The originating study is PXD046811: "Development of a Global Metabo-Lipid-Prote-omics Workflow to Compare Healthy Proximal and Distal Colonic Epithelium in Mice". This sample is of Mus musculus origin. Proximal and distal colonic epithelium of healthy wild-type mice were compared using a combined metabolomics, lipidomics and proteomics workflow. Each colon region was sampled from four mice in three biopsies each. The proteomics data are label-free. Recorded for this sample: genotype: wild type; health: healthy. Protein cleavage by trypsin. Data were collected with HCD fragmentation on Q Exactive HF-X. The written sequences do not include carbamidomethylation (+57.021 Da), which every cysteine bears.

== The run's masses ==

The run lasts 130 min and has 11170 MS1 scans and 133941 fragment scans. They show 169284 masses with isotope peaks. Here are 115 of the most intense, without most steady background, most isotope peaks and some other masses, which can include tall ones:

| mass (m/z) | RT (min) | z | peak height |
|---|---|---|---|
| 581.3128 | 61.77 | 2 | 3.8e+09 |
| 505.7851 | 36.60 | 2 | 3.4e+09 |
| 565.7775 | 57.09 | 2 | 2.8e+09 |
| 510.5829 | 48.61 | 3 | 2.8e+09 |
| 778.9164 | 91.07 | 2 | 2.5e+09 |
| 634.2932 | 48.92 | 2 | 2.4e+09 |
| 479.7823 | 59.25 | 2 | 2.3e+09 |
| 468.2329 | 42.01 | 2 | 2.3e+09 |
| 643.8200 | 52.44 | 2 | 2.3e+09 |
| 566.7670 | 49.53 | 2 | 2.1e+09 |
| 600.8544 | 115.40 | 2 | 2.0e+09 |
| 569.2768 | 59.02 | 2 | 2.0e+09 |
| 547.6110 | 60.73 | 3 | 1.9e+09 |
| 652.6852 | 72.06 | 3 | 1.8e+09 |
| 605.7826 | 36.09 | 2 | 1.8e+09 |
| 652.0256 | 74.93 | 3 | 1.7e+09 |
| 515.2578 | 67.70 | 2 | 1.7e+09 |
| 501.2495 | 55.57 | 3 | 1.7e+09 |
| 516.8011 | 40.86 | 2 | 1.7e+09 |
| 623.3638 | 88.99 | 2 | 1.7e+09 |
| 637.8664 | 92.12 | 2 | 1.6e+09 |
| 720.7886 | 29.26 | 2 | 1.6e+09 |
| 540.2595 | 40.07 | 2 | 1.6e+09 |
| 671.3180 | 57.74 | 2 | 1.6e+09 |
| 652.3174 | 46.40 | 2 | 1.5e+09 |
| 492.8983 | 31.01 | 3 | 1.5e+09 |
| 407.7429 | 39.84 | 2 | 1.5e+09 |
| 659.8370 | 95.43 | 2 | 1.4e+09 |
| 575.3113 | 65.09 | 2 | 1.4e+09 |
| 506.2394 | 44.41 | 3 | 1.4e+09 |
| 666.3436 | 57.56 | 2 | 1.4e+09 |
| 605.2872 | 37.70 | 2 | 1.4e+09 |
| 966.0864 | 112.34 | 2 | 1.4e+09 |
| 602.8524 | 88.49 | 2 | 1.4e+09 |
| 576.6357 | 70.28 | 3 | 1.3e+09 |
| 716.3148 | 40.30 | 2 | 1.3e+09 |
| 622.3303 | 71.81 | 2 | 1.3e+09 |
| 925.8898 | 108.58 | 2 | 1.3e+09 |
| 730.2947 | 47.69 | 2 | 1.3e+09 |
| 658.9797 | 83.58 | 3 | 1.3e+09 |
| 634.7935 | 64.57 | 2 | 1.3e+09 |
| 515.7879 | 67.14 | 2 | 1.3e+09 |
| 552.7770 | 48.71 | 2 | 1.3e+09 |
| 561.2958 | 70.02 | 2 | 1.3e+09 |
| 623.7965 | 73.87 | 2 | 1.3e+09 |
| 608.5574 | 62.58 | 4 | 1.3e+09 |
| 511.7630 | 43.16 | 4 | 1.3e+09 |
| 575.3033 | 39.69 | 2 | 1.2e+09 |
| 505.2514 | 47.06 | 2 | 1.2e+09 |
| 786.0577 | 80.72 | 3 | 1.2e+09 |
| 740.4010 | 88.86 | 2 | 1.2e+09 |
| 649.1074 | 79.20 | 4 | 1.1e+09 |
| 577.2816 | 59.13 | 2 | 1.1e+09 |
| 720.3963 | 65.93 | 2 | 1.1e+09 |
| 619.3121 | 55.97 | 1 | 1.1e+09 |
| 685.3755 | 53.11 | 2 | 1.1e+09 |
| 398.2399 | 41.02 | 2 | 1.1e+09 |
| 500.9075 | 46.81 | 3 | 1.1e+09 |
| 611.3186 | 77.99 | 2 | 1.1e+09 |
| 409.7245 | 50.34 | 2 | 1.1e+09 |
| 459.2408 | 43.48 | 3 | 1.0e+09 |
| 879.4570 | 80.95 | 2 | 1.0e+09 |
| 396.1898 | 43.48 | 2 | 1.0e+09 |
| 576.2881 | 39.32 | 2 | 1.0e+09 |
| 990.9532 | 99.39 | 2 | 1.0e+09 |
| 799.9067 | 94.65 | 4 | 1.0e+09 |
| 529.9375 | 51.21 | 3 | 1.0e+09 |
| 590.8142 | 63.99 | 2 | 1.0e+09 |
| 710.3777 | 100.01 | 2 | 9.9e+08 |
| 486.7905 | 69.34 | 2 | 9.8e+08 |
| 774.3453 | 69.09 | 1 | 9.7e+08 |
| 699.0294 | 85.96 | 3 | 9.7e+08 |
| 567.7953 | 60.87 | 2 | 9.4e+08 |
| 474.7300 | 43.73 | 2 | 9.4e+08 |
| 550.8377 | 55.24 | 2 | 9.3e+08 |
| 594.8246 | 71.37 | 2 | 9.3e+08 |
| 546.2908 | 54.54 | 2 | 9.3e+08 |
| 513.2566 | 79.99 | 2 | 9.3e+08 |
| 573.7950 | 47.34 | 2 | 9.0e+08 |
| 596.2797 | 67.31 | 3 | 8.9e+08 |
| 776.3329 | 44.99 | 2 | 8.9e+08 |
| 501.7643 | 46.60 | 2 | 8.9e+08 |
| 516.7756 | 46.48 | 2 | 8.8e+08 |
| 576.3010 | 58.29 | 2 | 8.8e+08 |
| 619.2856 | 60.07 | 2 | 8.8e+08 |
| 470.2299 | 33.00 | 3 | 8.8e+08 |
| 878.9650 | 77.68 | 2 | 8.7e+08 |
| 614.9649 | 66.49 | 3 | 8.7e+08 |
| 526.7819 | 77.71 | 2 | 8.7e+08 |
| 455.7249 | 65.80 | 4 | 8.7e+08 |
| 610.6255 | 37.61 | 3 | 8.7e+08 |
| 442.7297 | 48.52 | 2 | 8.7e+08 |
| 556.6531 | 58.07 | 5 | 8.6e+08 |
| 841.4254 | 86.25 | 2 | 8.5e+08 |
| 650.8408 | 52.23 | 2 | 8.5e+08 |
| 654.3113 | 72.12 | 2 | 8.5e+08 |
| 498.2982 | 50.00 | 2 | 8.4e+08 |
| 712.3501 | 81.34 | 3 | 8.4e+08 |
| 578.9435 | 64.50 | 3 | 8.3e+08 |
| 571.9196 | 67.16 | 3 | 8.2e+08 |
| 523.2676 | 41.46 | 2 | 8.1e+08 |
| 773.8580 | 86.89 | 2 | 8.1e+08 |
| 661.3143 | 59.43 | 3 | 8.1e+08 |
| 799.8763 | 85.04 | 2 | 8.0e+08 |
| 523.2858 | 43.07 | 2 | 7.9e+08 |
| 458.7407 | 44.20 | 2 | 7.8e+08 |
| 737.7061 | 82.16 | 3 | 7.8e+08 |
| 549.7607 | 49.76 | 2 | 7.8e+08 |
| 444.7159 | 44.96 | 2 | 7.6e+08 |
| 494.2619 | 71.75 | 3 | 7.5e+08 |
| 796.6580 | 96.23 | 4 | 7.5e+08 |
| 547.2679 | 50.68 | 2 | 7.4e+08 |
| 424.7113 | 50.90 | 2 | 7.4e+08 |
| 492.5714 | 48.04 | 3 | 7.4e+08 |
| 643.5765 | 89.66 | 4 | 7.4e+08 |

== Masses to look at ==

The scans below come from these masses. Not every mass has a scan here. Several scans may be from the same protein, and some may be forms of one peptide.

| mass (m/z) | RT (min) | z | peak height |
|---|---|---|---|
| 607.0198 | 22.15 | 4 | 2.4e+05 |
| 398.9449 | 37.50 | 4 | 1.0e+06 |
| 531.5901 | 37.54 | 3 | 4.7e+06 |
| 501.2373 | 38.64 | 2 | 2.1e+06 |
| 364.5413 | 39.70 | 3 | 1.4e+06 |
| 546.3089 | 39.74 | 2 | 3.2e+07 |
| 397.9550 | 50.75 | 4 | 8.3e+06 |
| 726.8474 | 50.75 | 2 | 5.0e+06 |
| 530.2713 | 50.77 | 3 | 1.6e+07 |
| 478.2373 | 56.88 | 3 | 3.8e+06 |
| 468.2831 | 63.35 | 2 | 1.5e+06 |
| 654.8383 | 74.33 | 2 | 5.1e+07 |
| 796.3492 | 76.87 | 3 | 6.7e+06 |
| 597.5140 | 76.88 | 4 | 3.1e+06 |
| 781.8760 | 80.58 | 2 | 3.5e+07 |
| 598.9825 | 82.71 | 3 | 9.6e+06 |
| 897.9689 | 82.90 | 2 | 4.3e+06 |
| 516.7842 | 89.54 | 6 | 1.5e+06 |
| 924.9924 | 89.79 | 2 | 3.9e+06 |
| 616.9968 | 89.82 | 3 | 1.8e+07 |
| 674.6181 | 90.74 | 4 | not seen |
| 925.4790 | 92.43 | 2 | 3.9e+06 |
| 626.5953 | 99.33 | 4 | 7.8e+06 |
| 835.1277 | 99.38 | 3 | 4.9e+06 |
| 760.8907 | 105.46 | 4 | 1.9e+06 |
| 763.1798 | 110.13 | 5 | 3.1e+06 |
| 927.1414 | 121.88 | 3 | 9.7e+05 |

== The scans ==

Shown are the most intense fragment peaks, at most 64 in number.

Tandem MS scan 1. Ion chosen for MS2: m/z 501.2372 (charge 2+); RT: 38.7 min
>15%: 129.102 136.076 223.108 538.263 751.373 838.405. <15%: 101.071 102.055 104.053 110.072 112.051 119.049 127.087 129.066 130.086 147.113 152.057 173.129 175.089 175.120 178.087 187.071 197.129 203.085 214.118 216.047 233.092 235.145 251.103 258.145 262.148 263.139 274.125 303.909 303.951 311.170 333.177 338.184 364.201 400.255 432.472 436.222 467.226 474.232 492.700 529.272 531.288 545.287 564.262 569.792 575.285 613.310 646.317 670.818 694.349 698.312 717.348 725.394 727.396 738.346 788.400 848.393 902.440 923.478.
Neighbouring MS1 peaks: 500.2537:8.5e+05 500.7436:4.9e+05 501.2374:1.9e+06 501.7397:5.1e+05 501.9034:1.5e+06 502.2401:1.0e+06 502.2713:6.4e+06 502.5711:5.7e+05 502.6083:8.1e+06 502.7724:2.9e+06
Peak assignments: immonium Y (136.076) | y7 (751.373) | y8 (838.405) | a2 (223.108) | y4 (538.263) | y2 (338.184) | b2 (251.103) | y1 (175.120) | b2-H2O (233.092) | int. GGV (214.118) | y3 (467.226) | y6 (694.349) | immonium E (102.055)
Match: YSGGVAEYR 0.99
From: GMP reductase 2 (Gmpr2, Q99L27)

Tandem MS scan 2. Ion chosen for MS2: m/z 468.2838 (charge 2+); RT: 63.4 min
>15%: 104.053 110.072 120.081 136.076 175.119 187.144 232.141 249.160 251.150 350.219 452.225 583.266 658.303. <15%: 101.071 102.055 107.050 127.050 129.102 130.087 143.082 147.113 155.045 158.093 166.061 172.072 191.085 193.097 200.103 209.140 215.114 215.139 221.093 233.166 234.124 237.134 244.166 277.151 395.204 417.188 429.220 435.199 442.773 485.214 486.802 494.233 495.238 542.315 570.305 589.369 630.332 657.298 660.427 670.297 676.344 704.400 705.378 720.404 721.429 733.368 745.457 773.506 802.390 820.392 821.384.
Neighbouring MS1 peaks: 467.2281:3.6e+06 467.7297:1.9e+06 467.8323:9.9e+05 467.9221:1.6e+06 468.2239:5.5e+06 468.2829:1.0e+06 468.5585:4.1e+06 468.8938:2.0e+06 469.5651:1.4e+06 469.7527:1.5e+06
Peak assignments: immonium Y (136.076) | a2 (187.144) | y6 (721.429) | y1-H2O (129.102) | y1 (147.113) | b2 (215.139) | y6-NH3 (704.400) | y1-NH3 (130.087) | immonium Q (101.071)
Match: TIQLYAVK 0.85; none of these 0.15
From: Conserved oligomeric Golgi complex subunit 5 (Cog5, Q8C0L8)
Looks chimeric with: IHVYGYSMGYGR [z=3] - y1 (175.119) | y2 (232.141) | b2 (251.150) | b3 (350.219) | y3 (395.204) | y4 (452.225) | b5 (570.305) | y5 (583.266) | y6 (670.297) | b6 (733.368)

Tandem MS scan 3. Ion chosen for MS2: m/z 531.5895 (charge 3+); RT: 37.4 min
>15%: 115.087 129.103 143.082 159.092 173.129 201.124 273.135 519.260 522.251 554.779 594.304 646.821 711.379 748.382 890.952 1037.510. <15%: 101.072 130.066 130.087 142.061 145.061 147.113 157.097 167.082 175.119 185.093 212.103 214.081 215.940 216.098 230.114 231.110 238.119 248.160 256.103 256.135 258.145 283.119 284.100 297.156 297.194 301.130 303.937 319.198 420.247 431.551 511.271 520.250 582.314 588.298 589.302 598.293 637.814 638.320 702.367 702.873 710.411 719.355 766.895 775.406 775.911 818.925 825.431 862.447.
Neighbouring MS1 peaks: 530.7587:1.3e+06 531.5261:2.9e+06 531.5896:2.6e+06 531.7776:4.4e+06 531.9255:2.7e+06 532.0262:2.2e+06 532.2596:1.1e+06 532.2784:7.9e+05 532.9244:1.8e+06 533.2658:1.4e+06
Peak assignments: y12^2+ (646.821) | a2 (273.135) | y9^2+ (519.260) | y9 (1037.510) | y10^2+ (554.779) | immonium W (159.092) | y11^2+ (598.293) | b2 (301.130) | y1 (175.119) | y5 (582.314) | y12^3+ (431.551) | y4 (511.271) | y6 (710.411) | immonium Q (101.072) | b2-NH3 (284.100) | b2-H2O (283.119) | y12-H2O^2+ (637.814) | y7 (825.431)
Match: NWPSAPDDKAQAHR 0.99
From: PDZ and LIM domain protein 4 (Pdlim4, P70271)
Looks chimeric with: AASLGSSQPSRPHVGEAATATK [z=4] - b2 (143.082) | y1 (147.113) | b3 (230.114) | y2 (248.160) | y3 (319.198) | y4 (420.247) | y8 (748.382)

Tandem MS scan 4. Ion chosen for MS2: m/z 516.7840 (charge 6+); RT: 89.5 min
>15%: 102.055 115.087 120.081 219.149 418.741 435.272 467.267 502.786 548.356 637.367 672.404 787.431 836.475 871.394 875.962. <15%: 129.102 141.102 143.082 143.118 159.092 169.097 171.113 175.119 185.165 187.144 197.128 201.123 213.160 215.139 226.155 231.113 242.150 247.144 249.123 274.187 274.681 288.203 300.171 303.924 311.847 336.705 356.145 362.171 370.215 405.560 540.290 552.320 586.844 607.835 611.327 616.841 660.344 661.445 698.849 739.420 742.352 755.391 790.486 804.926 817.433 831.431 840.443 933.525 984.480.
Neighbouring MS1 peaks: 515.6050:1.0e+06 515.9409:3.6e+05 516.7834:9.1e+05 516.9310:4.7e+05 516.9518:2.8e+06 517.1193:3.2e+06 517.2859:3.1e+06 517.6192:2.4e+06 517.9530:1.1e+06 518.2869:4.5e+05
Peak assignments: y8^2+ (467.267) | y7^2+ (418.741) | immonium E (102.055) | immonium F (120.081) | y9^2+ (502.786) | a2 (115.087) | y7 (836.475) | b15^2+ (875.962) | b2 (143.082) | y8^3+ (311.847) | y2 (274.187) | b3 (242.150) | y5 (611.327) | y1 (175.119) | y10^2+ (552.320) | y11^2+ (616.841) | y6^3+ (247.144) | int. AP-CO (141.102) | int. VL-CO (185.165) | y8 (933.525) | int. AV-CO (143.118) | y6 (739.420) | y11-H2O^2+ (607.835) | y4 (540.290) | int. FT-H2O (231.113) | int. FT (249.123) | immonium W (159.092) | int. TI-H2O (197.128) | int. PPKAHE (660.344) | int. AP (169.097) | int. AV (171.113) | y6^2+ (370.215) | int. TI (215.139) | int. TI-CO (187.144) | int. KP (226.155) | int. VL (213.160) | int. LW (300.171)
Match: AAVLWELHKPFTIEDIEVAPPKAHEVR 0.99
From: Alcohol dehydrogenase 1 (Adh1, P00329)

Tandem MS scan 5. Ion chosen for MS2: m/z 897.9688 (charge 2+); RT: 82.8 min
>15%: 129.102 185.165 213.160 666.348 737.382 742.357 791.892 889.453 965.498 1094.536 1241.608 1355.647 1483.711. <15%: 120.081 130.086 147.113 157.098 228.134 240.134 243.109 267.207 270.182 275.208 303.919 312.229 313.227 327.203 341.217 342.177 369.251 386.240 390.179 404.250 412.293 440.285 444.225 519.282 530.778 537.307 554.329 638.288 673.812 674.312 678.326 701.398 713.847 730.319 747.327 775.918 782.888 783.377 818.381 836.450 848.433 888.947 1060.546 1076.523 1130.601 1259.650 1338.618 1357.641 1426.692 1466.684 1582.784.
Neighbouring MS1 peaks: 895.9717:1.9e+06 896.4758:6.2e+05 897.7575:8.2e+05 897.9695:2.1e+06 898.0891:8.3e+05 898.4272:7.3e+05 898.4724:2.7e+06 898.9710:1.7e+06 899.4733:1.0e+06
Peak assignments: b2 (213.160) | a2 (185.165) | y14^2+ (791.892) | y13 (1483.711) | y6 (737.382) | y9 (1094.536) | y11 (1355.647) | y1-H2O (129.102) | y13^2+ (742.357) | y10 (1241.608) | p-NH3^2+ (889.453) | y8 (965.498) | y5 (666.348) | y4 (519.282) | y7 (836.450) | int. LVGA (341.217) | y14 (1582.784) | y2 (275.208) | y3 (404.250) | int. VGA (228.134) | y1 (147.113) | y15^2+ (848.433) | y14-NH3^2+ (783.377) | y12 (1426.692) | b3 (312.229) | int. VGAN (342.177) | b5 (440.285) | a5 (412.293) | y11^2+ (678.326) | y12^2+ (713.847) | b4 (369.251) | b6-NH3 (537.307) | y3-H2O (386.240) | int. LVG (270.182) | int. GAN (243.109) | int. GANF (390.179) | immonium F (120.081) | b7 (701.398) | b6 (554.329) | int. VG (157.098) | y11-NH3 (1338.618) | y13-NH3 (1466.684) | y9-H2O (1076.523) | y14-H2O^2+ (782.888) | y1-NH3 (130.086)
Match: VLVGANFEEVAFDEKK 0.99
From: Protein disulfide-isomerase (P4hb, P09103)

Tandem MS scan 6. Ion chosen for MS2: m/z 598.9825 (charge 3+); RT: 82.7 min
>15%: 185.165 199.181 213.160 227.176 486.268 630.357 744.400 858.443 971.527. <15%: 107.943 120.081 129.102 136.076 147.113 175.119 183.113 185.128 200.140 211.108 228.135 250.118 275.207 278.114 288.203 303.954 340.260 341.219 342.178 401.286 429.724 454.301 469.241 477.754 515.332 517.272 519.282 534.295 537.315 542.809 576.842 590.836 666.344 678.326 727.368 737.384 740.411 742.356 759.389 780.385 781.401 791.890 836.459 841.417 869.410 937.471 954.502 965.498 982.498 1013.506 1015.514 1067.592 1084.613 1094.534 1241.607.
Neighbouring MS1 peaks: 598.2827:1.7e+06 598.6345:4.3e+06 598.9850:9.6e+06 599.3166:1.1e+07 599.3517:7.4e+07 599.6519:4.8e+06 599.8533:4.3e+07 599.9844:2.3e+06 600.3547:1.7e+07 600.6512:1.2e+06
Same neutral mass as scan 5, in a different charge state and at about the same time. Recurring here: scan 5's y6, y7, y8, y9, y10, y11^2+, y13^2+ and y14^2+.
Peak assignments: a2 (185.165) | b2 (213.160) | y14^2+ (791.890) | y13^2+ (742.356) | y1-H2O (129.102) | y6 (737.384) | y9 (1094.534) | y8 (965.498) | y5 (666.344) | y7 (836.459) | y10 (1241.607) | immonium F (120.081) | y1 (147.113) | y2 (275.207) | y11^2+ (678.326) | y4 (519.282)
Match: VLVGANFEEVAFDEKK 0.90
From: Protein disulfide-isomerase (P4hb, P09103)

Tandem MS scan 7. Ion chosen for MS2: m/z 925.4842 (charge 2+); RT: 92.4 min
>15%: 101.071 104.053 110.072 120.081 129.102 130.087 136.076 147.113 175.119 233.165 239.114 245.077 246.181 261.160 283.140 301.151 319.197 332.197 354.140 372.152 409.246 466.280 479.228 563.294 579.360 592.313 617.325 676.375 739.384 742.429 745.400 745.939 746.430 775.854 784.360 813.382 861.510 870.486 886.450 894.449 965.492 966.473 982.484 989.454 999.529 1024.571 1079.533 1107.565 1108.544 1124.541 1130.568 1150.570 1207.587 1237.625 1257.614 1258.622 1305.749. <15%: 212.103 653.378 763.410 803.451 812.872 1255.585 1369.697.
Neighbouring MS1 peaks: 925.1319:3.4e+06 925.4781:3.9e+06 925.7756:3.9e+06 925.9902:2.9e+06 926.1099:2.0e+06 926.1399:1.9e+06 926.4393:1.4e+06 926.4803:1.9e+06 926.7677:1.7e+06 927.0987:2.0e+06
Peak assignments: y1-H2O (129.102) | y11 (1305.749) | y1 (147.113) | y7 (861.510) | immonium Y (136.076) | y3 (409.246) | y2 (246.181) | b9 (989.454) | b2 (245.077) | y1-NH3 (130.087) | y13^2+ (745.939) | y8 (1024.571) | y11^2+ (653.378) | y14^2+ (803.451)
Match: DEN(deam)GKPLAYPLEIYVK 0.98
From: Cadherin-17 (Cdh17, Q9R100)

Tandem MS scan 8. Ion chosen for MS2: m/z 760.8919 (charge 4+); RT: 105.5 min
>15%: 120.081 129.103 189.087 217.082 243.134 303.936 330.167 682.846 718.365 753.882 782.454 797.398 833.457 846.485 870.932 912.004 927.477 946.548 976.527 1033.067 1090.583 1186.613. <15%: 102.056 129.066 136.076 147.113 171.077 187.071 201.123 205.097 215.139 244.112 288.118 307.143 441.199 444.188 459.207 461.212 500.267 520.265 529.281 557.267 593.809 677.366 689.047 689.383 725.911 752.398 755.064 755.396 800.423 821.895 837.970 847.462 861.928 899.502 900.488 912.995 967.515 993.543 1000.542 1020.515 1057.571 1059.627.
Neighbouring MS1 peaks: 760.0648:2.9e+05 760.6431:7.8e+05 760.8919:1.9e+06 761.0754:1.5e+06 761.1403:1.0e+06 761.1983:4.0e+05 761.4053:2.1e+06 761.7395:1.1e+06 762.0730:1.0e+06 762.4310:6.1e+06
Peak assignments: y15^2+ (870.932) | y14^2+ (797.398) | y13^2+ (753.882) | y11^2+ (682.846) | immonium F (120.081) | y12^2+ (718.365) | b11 (1186.613) | y16^2+ (927.477) | immonium E (102.056) | y8^2+ (520.265) | immonium Y (136.076) | b11^2+ (593.809) | b8 (899.502) | b2 (244.112) | int. TGE (288.118) | y18^2+ (1020.515) | b10 (1057.571) | y15-H2O^2+ (861.928) | b9 (1000.542)
Match: GWLKIDSVTGEIFSAAPLDRETESVYR isolated at M+1 0.90
From: Cadherin-17 (Cdh17, Q9R100)

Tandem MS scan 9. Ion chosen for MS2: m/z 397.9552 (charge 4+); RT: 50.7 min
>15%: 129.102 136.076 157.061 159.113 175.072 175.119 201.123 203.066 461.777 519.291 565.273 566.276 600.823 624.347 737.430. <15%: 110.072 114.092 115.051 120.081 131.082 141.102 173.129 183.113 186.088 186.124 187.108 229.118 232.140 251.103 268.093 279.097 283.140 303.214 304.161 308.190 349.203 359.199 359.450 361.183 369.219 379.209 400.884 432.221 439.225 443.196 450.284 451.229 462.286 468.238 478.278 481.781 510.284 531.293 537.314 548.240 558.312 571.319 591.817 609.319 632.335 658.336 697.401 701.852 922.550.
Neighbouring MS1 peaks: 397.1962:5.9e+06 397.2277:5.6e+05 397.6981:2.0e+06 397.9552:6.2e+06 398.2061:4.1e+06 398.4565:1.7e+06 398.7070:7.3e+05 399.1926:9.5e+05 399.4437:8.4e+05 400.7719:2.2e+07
Peak assignments: a2 (159.113) | int. LS (201.123) | immonium Y (136.076) | y10^2+ (600.823) | y9^2+ (519.291) | y5 (624.347) | int. SS-H2O (157.061) | y8^2+ (461.777) | y6 (737.430) | y1 (175.119) | int. SS (175.072) | int. SD (203.066) | b2 (187.108) | y11^2+ (658.336) | int. GK (186.124) | int. DY-CO (251.103) | y4 (537.314) | immonium F (120.081) | y10^3+ (400.884) | int. DY (279.097) | y12^3+ (468.238) | int. LS-CO (173.129) | y10-H2O^2+ (591.817) | int. LS-H2O (183.113) | y3 (450.284) | y8 (922.550) | y6^2+ (369.219) | y9-H2O^2+ (510.284) | y8^3+ (308.190) | y2 (303.214) | y5-NH3^2+ (304.161) | y12^2+ (701.852) | y11^3+ (439.225)
Match: SVSDYDGKLSSFKR 0.99
From: Protein disulfide-isomerase (P4hb, P09103)

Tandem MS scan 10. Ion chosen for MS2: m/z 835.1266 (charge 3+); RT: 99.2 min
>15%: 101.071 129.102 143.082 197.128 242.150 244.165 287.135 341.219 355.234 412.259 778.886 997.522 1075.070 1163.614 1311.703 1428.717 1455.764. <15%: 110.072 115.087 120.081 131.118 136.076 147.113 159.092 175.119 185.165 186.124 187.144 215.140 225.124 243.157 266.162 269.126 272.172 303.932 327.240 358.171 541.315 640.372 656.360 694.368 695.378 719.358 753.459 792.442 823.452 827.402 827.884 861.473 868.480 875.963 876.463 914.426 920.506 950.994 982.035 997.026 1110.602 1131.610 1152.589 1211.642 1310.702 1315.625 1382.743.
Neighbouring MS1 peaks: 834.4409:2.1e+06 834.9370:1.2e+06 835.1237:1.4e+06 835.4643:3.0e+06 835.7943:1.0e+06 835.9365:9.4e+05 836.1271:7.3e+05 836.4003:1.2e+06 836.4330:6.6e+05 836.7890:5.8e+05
Compared with scan 4, the neutral mass is about 592.30 Da lighter. The peaks in common include that scan's b2, b3 and b15^2+. Moved by the same mass: that scan's y6 to 147.113 (y1 here), y7 to 244.165 (y2 here), y8 to 341.219 (y3 here).
Peak assignments: y3 (341.219) | b3 (242.150) | y9 (997.522) | y18^2+ (1075.070) | y13 (1455.764) | b4 (355.234) | int. TI-H2O (197.128) | y2 (244.165) | y1-H2O (129.102) | y4 (412.259) | b2 (143.082) | int. HK (266.162) | immonium F (120.081) | immonium H (110.072) | int. TI (215.140) | b15^2+ M+1 (876.463) | y8 (868.480) | y19^2+ (1131.610) | y17^2+ (982.035) | y14^2+ (792.442) | b17^2+ (997.026) | y1 (147.113) | immonium W (159.092) | b15^2+ (875.963) | a2 (115.087) | int. TI-CO (187.144) | y7 (753.459) | y6 (640.372) | y10 (1110.602) | a4 (327.240) | b8 (920.506) | b5 (541.315) | y11 (1211.642)
Match: AAVLWELHKPFTIEDIEVAPPK 0.99
From: Alcohol dehydrogenase 1 (Adh1, P00329)

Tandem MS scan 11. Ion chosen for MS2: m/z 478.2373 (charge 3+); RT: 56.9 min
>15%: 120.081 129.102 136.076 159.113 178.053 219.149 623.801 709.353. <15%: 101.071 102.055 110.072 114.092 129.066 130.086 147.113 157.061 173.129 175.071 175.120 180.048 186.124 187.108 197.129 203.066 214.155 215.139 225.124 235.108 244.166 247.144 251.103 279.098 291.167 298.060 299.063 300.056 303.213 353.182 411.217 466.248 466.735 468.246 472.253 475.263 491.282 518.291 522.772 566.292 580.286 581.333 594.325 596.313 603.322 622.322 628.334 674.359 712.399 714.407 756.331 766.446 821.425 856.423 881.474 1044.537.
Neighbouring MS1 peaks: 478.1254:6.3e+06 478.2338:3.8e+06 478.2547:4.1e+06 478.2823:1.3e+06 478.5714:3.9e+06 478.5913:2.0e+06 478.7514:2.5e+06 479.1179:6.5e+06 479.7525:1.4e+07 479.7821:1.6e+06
Relative to scan 9, this peptide measures about 156.10 Da lighter. Recurring here: scan 9's b2. Moved by the same mass, divided by the ion's charge: scan 9's y2 to 147.113 (y1 here), y5 to 468.246 (y4 here), y6 to 581.333 (y5 here), y6^2+ to 291.167 (y5^2+ here), y8 to 766.446 (y7 here).
Peak assignments: a2 (159.113) | immonium F (120.081) | immonium Y (136.076) | y11^2+ (623.801) | y1-H2O (129.102) | b2 (187.108) | y9^2+ (522.772) | y1 (147.113) | y7 (766.446) | y8 (881.474) | y5 (581.333) | y1-NH3 (130.086) | y4 (468.246) | y5^2+ (291.167) | y9 (1044.537) | y10^2+ (580.286)
Match: SVSDYDGKLSSFK 0.99
From: Protein disulfide-isomerase (P4hb, P09103)
Looks chimeric with: QIEIQFAQGDRK [z=3] - y2 (303.213) | y4 (475.263) | y5 (603.322) | y6 (674.359) | y7 (821.425)

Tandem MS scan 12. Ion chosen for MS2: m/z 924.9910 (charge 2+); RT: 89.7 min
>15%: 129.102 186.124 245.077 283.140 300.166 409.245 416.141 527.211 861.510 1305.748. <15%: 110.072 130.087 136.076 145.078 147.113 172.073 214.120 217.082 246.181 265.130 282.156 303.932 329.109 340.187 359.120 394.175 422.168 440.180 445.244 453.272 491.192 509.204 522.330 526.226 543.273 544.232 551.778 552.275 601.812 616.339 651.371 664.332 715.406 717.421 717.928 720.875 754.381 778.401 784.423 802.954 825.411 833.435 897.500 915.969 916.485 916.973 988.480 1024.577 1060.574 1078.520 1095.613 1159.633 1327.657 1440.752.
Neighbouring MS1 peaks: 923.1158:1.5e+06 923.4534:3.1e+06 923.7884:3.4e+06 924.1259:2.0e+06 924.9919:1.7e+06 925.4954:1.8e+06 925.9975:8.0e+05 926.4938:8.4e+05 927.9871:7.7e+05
Compared with scan 7, this peptide measures about 0.99 Da lighter. The peaks in common include scan 7's b2, y1, y2, y3, y7, y8 and y11. Moved by the same mass, divided by the ion's charge: that scan's b9 to 988.480, y14^2+ to 802.954.
Peak assignments: y11 (1305.748) | y1-H2O (129.102) | y7 (861.510) | b4 (416.141) | int. GK (186.124) | b5-NH3 (527.211) | b2 (245.077) | int. NGK (300.166) | y3 (409.245) | y1 (147.113) | y8 (1024.577) | b9 (988.480) | b5-H2O (526.226) | immonium Y (136.076) | b3 (359.120) | y2 (246.181) | int. PLE (340.187) | y9 (1095.613) | b12^2+ (664.332) | y4 (522.330) | b5 (544.232) | p-NH3^2+ (916.485) | b12 (1327.657) | a2 (217.082) | int. PLAY (445.244) | b8 (825.411) | y1-NH3 (130.087) | int. PLEI (453.272) | y12^2+ M+1 (717.928) | b13^2+ (720.875) | int. PLEIYV (715.406) | y5 (651.371) | b10^2+ (543.273) | int. PLEIY (616.339) | b7 (754.381) | y12^2+ (717.421) | y14^2+ (802.954) | int. NG (172.073) | b13 (1440.752)
Match: DENGKPLAYPLEIYVK 0.99
From: Cadherin-17 (Cdh17, Q9R100)

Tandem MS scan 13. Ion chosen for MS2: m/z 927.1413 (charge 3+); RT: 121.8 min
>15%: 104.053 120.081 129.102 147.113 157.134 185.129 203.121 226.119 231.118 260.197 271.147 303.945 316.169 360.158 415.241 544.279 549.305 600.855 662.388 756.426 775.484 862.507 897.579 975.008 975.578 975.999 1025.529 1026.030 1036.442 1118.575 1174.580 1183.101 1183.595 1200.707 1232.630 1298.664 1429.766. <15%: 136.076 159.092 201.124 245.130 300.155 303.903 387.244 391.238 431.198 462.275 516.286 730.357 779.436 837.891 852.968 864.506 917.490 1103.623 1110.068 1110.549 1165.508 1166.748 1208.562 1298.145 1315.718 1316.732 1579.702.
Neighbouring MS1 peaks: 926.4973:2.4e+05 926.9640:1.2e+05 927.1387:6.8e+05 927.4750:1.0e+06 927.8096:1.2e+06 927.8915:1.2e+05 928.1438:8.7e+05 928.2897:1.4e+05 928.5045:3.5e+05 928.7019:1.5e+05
Peak assignments: b3 (316.169) | b2 (185.129) | y20^2+ M+1 (1183.595) | y11 (1200.707) | a2 (157.134) | y8 (862.507) | y19^2+ (1118.575) | y18^2+ M+1 (1026.030) | immonium M (104.053) | y5 (549.305) | y18^2+ (1025.529) | y9 (975.578) | y20^2+ (1183.101) | y6 (662.388) | y11^2+ (600.855) | b4 (415.241) | int. MV-CO (203.121) | y17^2+ (975.008) | y1-H2O (129.102) | y21^2+ (1232.630) | int. MV (231.118) | y7 (775.484) | int. PQ (226.119) | b5 (544.279) | y20-NH3^2+ (1174.580) | immonium F (120.081) | y1 (147.113) | y2 (260.197) | int. MVE (360.158) | y13 (1429.766) | y16^2+ (917.490) | a4 (387.244) | y15^2+ (852.968) | y22^2+ (1298.145) | immonium W (159.092) | y14^2+ (779.436) | b13 (1579.702) | y4 (462.275) | b6 (730.357) | y3 (391.238) | a5 (516.286) | y12 M+1 (1316.732) | int. LS (201.124) | int. LM (245.130) | y12 (1315.718) | y19-NH3^2+ (1110.068)
Match: ALMVEWTDEFKNDPQLSLISAMIK 0.99
From: Signal transducing adapter molecule 1 (Stam, P70297)

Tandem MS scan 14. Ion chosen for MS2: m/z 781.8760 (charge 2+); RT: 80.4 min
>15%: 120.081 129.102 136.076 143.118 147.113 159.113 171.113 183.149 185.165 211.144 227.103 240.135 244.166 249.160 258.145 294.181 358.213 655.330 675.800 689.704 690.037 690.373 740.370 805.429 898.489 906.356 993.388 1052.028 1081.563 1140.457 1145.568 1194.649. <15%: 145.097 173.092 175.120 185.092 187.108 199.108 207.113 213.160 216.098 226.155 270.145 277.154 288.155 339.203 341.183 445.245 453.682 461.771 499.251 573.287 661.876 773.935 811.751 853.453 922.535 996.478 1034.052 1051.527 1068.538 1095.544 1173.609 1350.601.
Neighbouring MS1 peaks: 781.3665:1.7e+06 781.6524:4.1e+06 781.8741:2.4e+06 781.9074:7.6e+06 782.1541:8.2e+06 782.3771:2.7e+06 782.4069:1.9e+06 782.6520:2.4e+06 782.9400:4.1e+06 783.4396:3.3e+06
Peak assignments: y11^2+ (675.800) | y7 (906.356) | y8 (993.388) | y9 (1140.457) | a2 (185.165) | immonium F (120.081) | y11 (1350.601) | b2 (213.160) | y7^2+ (453.682) | y1 (175.120)
Match: VIPLFSPQCGECR 0.90
From: Alcohol dehydrogenase 1 (Adh1, P00329)

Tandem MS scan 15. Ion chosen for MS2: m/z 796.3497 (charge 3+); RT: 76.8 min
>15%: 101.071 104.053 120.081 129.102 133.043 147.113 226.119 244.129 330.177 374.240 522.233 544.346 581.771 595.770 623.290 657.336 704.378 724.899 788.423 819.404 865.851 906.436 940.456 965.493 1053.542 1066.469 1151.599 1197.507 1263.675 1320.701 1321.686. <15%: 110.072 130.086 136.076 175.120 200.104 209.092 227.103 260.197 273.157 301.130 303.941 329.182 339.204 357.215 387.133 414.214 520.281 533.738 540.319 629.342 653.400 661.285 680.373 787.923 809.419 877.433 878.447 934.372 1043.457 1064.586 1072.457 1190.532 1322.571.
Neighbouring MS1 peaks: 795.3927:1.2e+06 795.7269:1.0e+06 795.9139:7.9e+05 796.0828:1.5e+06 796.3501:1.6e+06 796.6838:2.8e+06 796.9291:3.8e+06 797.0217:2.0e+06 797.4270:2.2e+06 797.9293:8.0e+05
Peak assignments: y1-H2O (129.102) | y9 (1066.469) | y8 (906.436) | b5 (657.336) | b9^2+ (595.770) | y6 (704.378) | y14^2+ (865.851) | y7 (819.404) | immonium F (120.081) | y3 (374.240) | b2-H2O (226.119) | y1 (147.113) | immonium C(cam) (133.043) | y10 (1197.507) | y5 (544.346) | b2 (244.129) | immonium M (104.053) | b8^2+ (522.233) | y9^2+ (533.738) | b3 (357.215) | immonium H (110.072) | b9 (1190.532) | b10^2+ (661.285) | immonium Y (136.076) | y17^2+ (1072.457) | int. LYH (414.214) | b2-NH3 (227.103) | a5 (629.342) | int. PEC (387.133) | y2 (260.197) | y1-NH3 (130.086) | b3-H2O (339.204) | int. YH (301.130) | b8 (1043.457) | b4 (520.281)
Match: DKLYHPECFMCSDCGLNLK 0.99
From: PDZ and LIM domain protein 4 (Pdlim4, P70271)

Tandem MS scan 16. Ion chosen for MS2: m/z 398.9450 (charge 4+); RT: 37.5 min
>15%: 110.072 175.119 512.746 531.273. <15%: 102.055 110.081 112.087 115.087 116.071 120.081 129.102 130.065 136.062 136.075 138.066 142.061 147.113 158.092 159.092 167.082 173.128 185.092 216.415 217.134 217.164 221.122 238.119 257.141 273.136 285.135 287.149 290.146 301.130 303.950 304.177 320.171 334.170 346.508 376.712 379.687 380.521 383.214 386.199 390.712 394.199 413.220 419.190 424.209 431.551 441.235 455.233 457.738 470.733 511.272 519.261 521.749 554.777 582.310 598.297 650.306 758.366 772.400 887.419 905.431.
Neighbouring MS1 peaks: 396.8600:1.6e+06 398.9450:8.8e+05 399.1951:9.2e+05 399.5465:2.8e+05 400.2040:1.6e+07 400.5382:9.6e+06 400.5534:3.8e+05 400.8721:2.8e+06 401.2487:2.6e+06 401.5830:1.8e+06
Same neutral mass as scan 3, at another charge and at about the same time. Shared peaks include scan 3's b2, y1, y4, y5, y9^2+, y10^2+, y11^2+ and y12^3+.
Peak assignments: immonium H (110.072) | y1 (175.119) | y9^2+ (519.261) | a2 (273.136) | y9^3+ (346.508) | y7^2+ (413.220) | immonium R-NH3 (112.087) | immonium W (159.092) | y5 (582.310) | b2 (301.130) | y4 (511.272) | y8^2+ (470.733) | y11^2+ (598.297) | y10^2+ (554.777) | y3 (383.214) | y12^3+ (431.551) | y1-NH3 (158.092)
Match: NWPSAPDDKAQAHR 0.99
From: PDZ and LIM domain protein 4 (Pdlim4, P70271)

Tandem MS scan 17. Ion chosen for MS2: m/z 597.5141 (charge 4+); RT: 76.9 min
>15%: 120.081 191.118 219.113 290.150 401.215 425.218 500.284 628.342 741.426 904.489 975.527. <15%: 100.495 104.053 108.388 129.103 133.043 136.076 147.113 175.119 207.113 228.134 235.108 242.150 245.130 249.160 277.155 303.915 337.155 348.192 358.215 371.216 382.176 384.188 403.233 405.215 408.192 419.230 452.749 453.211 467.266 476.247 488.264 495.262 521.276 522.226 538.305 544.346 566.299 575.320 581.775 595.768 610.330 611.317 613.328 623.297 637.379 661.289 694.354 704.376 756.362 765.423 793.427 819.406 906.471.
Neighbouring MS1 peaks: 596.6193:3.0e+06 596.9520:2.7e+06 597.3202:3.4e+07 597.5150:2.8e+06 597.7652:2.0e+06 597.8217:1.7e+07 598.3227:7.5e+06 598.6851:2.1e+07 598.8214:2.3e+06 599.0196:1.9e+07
The same neutral mass as scan 15, at another charge and at about the same time. Recurring here: scan 15's b9^2+, b10^2+, y1, y5, y6 and y7.
Peak assignments: immonium F (120.081) | immonium Y (136.076) | b9^2+ (595.768) | immonium C(cam) (133.043) | immonium M (104.053) | y6 (704.376) | y5 (544.346) | y1-H2O (129.103) | y1 (147.113) | y7 (819.406) | b10^2+ (661.289)
Match: DKLYHPECFMCSDCGLNLK 0.90
From: PDZ and LIM domain protein 4 (Pdlim4, P70271)
Looks chimeric with: AFAYLQVPER [z=2] - y1 (175.119) | b2 (219.113) | b3 (290.150) | y3 (401.215) | b4 (453.211) | y4 (500.284) | b5 (566.299) | y5 (628.342) | b6 (694.354) | y6 (741.426) | b7 (793.427) | y7 (904.489) | y8 (975.527)

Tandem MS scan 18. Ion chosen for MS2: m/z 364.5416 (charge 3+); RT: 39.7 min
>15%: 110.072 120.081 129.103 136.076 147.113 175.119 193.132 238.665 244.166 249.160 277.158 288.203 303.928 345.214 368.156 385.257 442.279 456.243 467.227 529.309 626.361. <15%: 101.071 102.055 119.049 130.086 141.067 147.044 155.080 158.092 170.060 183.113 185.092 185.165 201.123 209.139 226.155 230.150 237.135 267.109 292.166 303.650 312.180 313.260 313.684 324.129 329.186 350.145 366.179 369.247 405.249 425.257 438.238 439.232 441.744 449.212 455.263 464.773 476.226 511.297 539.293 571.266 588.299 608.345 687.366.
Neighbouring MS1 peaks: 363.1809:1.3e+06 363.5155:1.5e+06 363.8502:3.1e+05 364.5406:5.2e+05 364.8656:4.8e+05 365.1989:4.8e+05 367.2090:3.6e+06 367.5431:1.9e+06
Peak assignments: immonium Y (136.076) | y1-H2O (129.103) | y2 (244.166) | y1 (147.113) | y3 (345.214) | y4-NH3 (456.243) | y1-NH3 (130.086) | y5 (588.299) | b3 (405.249) | y2-H2O (226.155) | b2 (292.166) | immonium Q (101.071) | y6 (687.366) | y4-H2O (455.263) | y8^2+ (464.773) | y5-NH3 (571.266)
Match: YKLVDQTPK 0.99
From: Cadherin-17 (Cdh17, Q9R100)
Looks chimeric with: TEHVPSGPLR [z=3] - y1 (175.119) | y2 (288.203) | b3 (368.156) | y3 (385.257) | y4 (442.279) | b4 (467.227) | y5 (529.309) | y6 (626.361)

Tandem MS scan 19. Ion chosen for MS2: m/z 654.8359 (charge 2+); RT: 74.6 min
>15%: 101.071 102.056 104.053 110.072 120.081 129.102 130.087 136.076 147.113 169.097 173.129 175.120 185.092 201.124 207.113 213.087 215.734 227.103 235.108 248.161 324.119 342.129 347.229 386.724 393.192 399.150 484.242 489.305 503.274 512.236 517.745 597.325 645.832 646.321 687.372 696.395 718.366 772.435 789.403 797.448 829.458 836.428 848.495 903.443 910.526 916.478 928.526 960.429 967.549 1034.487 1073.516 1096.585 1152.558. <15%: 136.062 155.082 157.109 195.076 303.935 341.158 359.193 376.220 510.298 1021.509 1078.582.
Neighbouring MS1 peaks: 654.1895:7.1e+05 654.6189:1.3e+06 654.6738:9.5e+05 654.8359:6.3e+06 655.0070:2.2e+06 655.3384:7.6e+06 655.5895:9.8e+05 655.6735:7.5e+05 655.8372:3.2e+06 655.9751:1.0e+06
Peak assignments: y7 (797.448) | p-NH3^2+ (646.321) | y9 (967.549) | y5 (597.325) | y1-H2O (129.102) | a2 (185.092) | immonium Y (136.076) | b2 (213.087) | int. TV-CO (173.129) | b4 (399.150) | immonium E (102.056) | y1 (147.113) | b3 (342.129) | y10 (1096.585) | y6 (696.395) | int. TV (201.124) | b5 (512.236) | int. PE (227.103) | y8 (910.526) | a5 (484.242) | y3 (347.229) | p-H2O^2+ (645.832) | y1-NH3 (130.087) | b3-H2O (324.119) | b2-H2O (195.076) | y4 (510.298) | y10-H2O (1078.582)
Match: DPEGLTVSYSLK 0.99
From: Cadherin-17 (Cdh17, Q9R100)
Looks chimeric with: RQFASQANMVGPWIQTK [z=3] - y2 (248.161) | y3 (376.220) | y4 (489.305) | b4 (503.274) | b6 (718.366) | y6 (772.435) | b7 (789.403) | y7 (829.458) | b8 (903.443) | y8 (928.526) | b9 (1034.487)

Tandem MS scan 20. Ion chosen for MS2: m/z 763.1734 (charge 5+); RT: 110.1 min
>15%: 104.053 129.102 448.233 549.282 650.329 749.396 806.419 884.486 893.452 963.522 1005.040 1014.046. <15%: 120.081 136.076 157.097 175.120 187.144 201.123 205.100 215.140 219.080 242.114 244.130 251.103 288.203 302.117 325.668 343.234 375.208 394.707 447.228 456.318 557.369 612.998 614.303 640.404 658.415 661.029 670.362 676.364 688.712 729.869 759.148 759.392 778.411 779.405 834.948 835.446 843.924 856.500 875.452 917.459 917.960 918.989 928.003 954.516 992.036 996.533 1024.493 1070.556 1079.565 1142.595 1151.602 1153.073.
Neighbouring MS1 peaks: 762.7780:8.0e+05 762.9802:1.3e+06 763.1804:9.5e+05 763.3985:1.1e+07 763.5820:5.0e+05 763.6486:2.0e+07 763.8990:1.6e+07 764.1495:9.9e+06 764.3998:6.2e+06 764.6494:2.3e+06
Peak assignments: y1-H2O (129.102) | y15^2+ M+1 (917.960) | a2 (251.103) | y15^2+ (917.459) | y20-NH3^2+ (1142.595) | y13^2+ (779.405) | immonium F (120.081) | immonium Y (136.076) | y12^2+ (729.869) | y14^2+ (843.924)
Match: DYTGLFFCHPLSAPGSLIFEVTDDDQQSLRRPK isolated at M+2 0.60; none of these 0.40
From: Cadherin-17 (Cdh17, Q9R100), if the peptide is right

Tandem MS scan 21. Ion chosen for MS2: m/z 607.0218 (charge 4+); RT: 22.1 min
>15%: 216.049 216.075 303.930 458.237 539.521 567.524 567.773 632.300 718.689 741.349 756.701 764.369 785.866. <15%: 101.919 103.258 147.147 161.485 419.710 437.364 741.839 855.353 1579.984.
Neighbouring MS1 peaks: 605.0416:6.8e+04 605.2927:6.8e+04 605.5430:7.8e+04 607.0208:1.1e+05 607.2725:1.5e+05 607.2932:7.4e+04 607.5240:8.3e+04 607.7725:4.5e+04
Peak assignments: no assignments
Match: no confident match

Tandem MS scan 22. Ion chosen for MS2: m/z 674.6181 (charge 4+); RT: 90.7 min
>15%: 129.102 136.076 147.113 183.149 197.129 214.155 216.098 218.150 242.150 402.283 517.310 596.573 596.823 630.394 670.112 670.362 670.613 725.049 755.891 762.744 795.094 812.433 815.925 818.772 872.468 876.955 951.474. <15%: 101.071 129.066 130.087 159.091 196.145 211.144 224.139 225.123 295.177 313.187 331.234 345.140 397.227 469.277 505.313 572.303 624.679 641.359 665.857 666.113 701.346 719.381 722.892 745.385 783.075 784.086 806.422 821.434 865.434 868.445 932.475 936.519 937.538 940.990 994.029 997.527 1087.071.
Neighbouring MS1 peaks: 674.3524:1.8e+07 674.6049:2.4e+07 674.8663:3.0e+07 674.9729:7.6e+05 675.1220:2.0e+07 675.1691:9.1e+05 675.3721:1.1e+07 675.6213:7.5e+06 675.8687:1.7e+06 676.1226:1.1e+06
Peak assignments: p-NH3^4+ (670.362) | p-NH3^4+ M+1 (670.613) | p-H2O^4+ (670.112) | y1-H2O (129.102) | y20^3+ (795.094) | y20^4+ (596.573) | int. PI-CO (183.149) | y18^3+ (725.049) | immonium Y (136.076) | y20^4+ M+1 (596.823) | y14^2+ (815.925) | a2 (214.155) | y21^3+ (818.772) | y2 (218.150) | y15^2+ (872.468) | b2 (242.150) | y1 (147.113) | y19^3+ (762.744) | int. PI (211.144) | b3 (313.187) | b3-H2O (295.177) | a1 (101.071) | b2-H2O (224.139) | y18^2+ (1087.071) | y3 (331.234) | b7-H2O (806.422) | y17^2+ (994.029) | y1-NH3 (130.087) | b5-H2O (505.313) | y8^2+ (469.277) | immonium W (159.091) | y16^2+ (936.519) | y12^2+ (722.892) | y16^3+ (624.679) | b2-NH3 (225.123)
Match: QLAPIWDKLGETYKDHENIIIAK 0.99
From: Protein disulfide-isomerase (P4hb, P09103)

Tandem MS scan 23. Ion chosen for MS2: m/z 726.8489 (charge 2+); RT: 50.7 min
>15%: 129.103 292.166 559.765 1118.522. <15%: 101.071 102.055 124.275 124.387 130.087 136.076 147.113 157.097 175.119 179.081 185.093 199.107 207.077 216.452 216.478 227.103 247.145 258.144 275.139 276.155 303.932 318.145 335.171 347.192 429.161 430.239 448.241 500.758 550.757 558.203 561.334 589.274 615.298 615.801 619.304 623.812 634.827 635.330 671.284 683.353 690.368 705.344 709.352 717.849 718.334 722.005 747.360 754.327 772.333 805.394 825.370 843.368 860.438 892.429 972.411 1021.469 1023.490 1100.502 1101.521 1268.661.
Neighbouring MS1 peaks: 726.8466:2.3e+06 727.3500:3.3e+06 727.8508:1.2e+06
Peak assignments: y1-H2O (129.103) | y10 (1118.522) | y10^2+ (559.765) | y11^2+ (623.812) | b2-NH3 (318.145) | immonium Y (136.076) | y8 (892.429) | p-NH3^2+ (718.334) | y1 (147.113) | a1 (179.081) | y4 (448.241) | y9 (1021.469) | y6 (690.368) | y10-H2O (1100.502) | y3 (347.192) | b1 (207.077) | y1-NH3 (130.087) | int. PESDEL (671.284) | int. PESDE (558.203) | y2-H2O (258.144) | y2 (276.155) | int. PE (227.103) | int. PESD (429.161) | b2 (335.171) | y11-NH3^2+ M+1 (615.801) | y11-NH3^2+ (615.298) | y7 (805.394) | immonium E (102.055) | int. PE-CO (199.107) | y10-H2O^2+ (550.757) | b10^2+ (589.274)
Match: (carb)-YKPESDELTAEK 0.85; none of these 0.15
From: Protein disulfide-isomerase (P4hb, P09103)

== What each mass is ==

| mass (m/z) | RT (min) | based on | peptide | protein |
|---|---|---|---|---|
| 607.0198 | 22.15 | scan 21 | unlabelled | - |
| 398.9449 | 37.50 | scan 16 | NWPSAPDDKAQAHR | Pdlim4 |
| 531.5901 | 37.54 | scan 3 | NWPSAPDDKAQAHR | Pdlim4 |
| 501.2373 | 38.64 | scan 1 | YSGGVAEYR | Gmpr2 |
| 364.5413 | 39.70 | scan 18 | YKLVDQTPK | Cdh17 |
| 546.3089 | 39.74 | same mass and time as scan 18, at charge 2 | YKLVDQTPK | Cdh17 |
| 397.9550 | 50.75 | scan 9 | SVSDYDGKLSSFKR | P4hb |
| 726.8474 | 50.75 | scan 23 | (carb)-YKPESDELTAEK | P4hb |
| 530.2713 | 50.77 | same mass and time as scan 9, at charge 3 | SVSDYDGKLSSFKR | P4hb |
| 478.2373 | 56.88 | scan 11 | SVSDYDGKLSSFK | P4hb |
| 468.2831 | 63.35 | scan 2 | TIQLYAVK | Cog5 |
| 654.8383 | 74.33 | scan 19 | DPEGLTVSYSLK | Cdh17 |
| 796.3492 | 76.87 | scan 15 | DKLYHPECFMCSDCGLNLK | Pdlim4 |
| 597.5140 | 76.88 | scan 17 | DKLYHPECFMCSDCGLNLK | Pdlim4 |
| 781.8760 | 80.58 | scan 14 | VIPLFSPQCGECR | Adh1 |
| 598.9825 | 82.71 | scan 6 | VLVGANFEEVAFDEKK | P4hb |
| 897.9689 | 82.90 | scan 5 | VLVGANFEEVAFDEKK | P4hb |
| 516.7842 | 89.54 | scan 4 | AAVLWELHKPFTIEDIEVAPPKAHEVR | Adh1 |
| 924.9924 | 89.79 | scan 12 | DENGKPLAYPLEIYVK | Cdh17 |
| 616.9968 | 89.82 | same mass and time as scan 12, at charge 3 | DENGKPLAYPLEIYVK | Cdh17 |
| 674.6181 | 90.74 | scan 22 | QLAPIWDKLGETYKDHENIIIAK | P4hb |
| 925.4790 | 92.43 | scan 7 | DEN(deam)GKPLAYPLEIYVK | Cdh17 |
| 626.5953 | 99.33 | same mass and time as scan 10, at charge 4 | AAVLWELHKPFTIEDIEVAPPK | Adh1 |
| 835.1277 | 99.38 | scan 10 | AAVLWELHKPFTIEDIEVAPPK | Adh1 |
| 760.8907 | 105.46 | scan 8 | GWLKIDSVTGEIFSAAPLDRETESVYR isolated at M+1 | Cdh17 |
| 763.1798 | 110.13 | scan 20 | DYTGLFFCHPLSAPGSLIFEVTDDDQQSLRRPK isolated at M+2 (uncertain) | Cdh17, if the peptide is right |
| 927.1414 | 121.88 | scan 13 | ALMVEWTDEFKNDPQLSLISAMIK | Stam |

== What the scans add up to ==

- Scans 3, 15, 16 and 17: 2 peptides of PDZ and LIM domain protein 4 (Pdlim4, P70271). These scans cover residues 87-100 and 271-289 of its 330 residues.
- Scans 4, 10 and 14: 3 peptides of Alcohol dehydrogenase 1 (Adh1, P00329). These scans cover residues 12-38 and 90-102 of its 375 residues.
- Scans 5, 6, 9, 11, 22 and 23: 5 peptides of Protein disulfide-isomerase (P4hb, P09103). These scans cover residues 266-279, 329-340, 373-388 and 404-426 of its 509 residues.
- Scans 7, 8, 12, 18 and 19: 4 peptides of Cadherin-17 (Cdh17, Q9R100). These scans cover residues 313-328, 378-386, 591-602 and 607-633 of its 827 residues. Scan 20 may belong here too.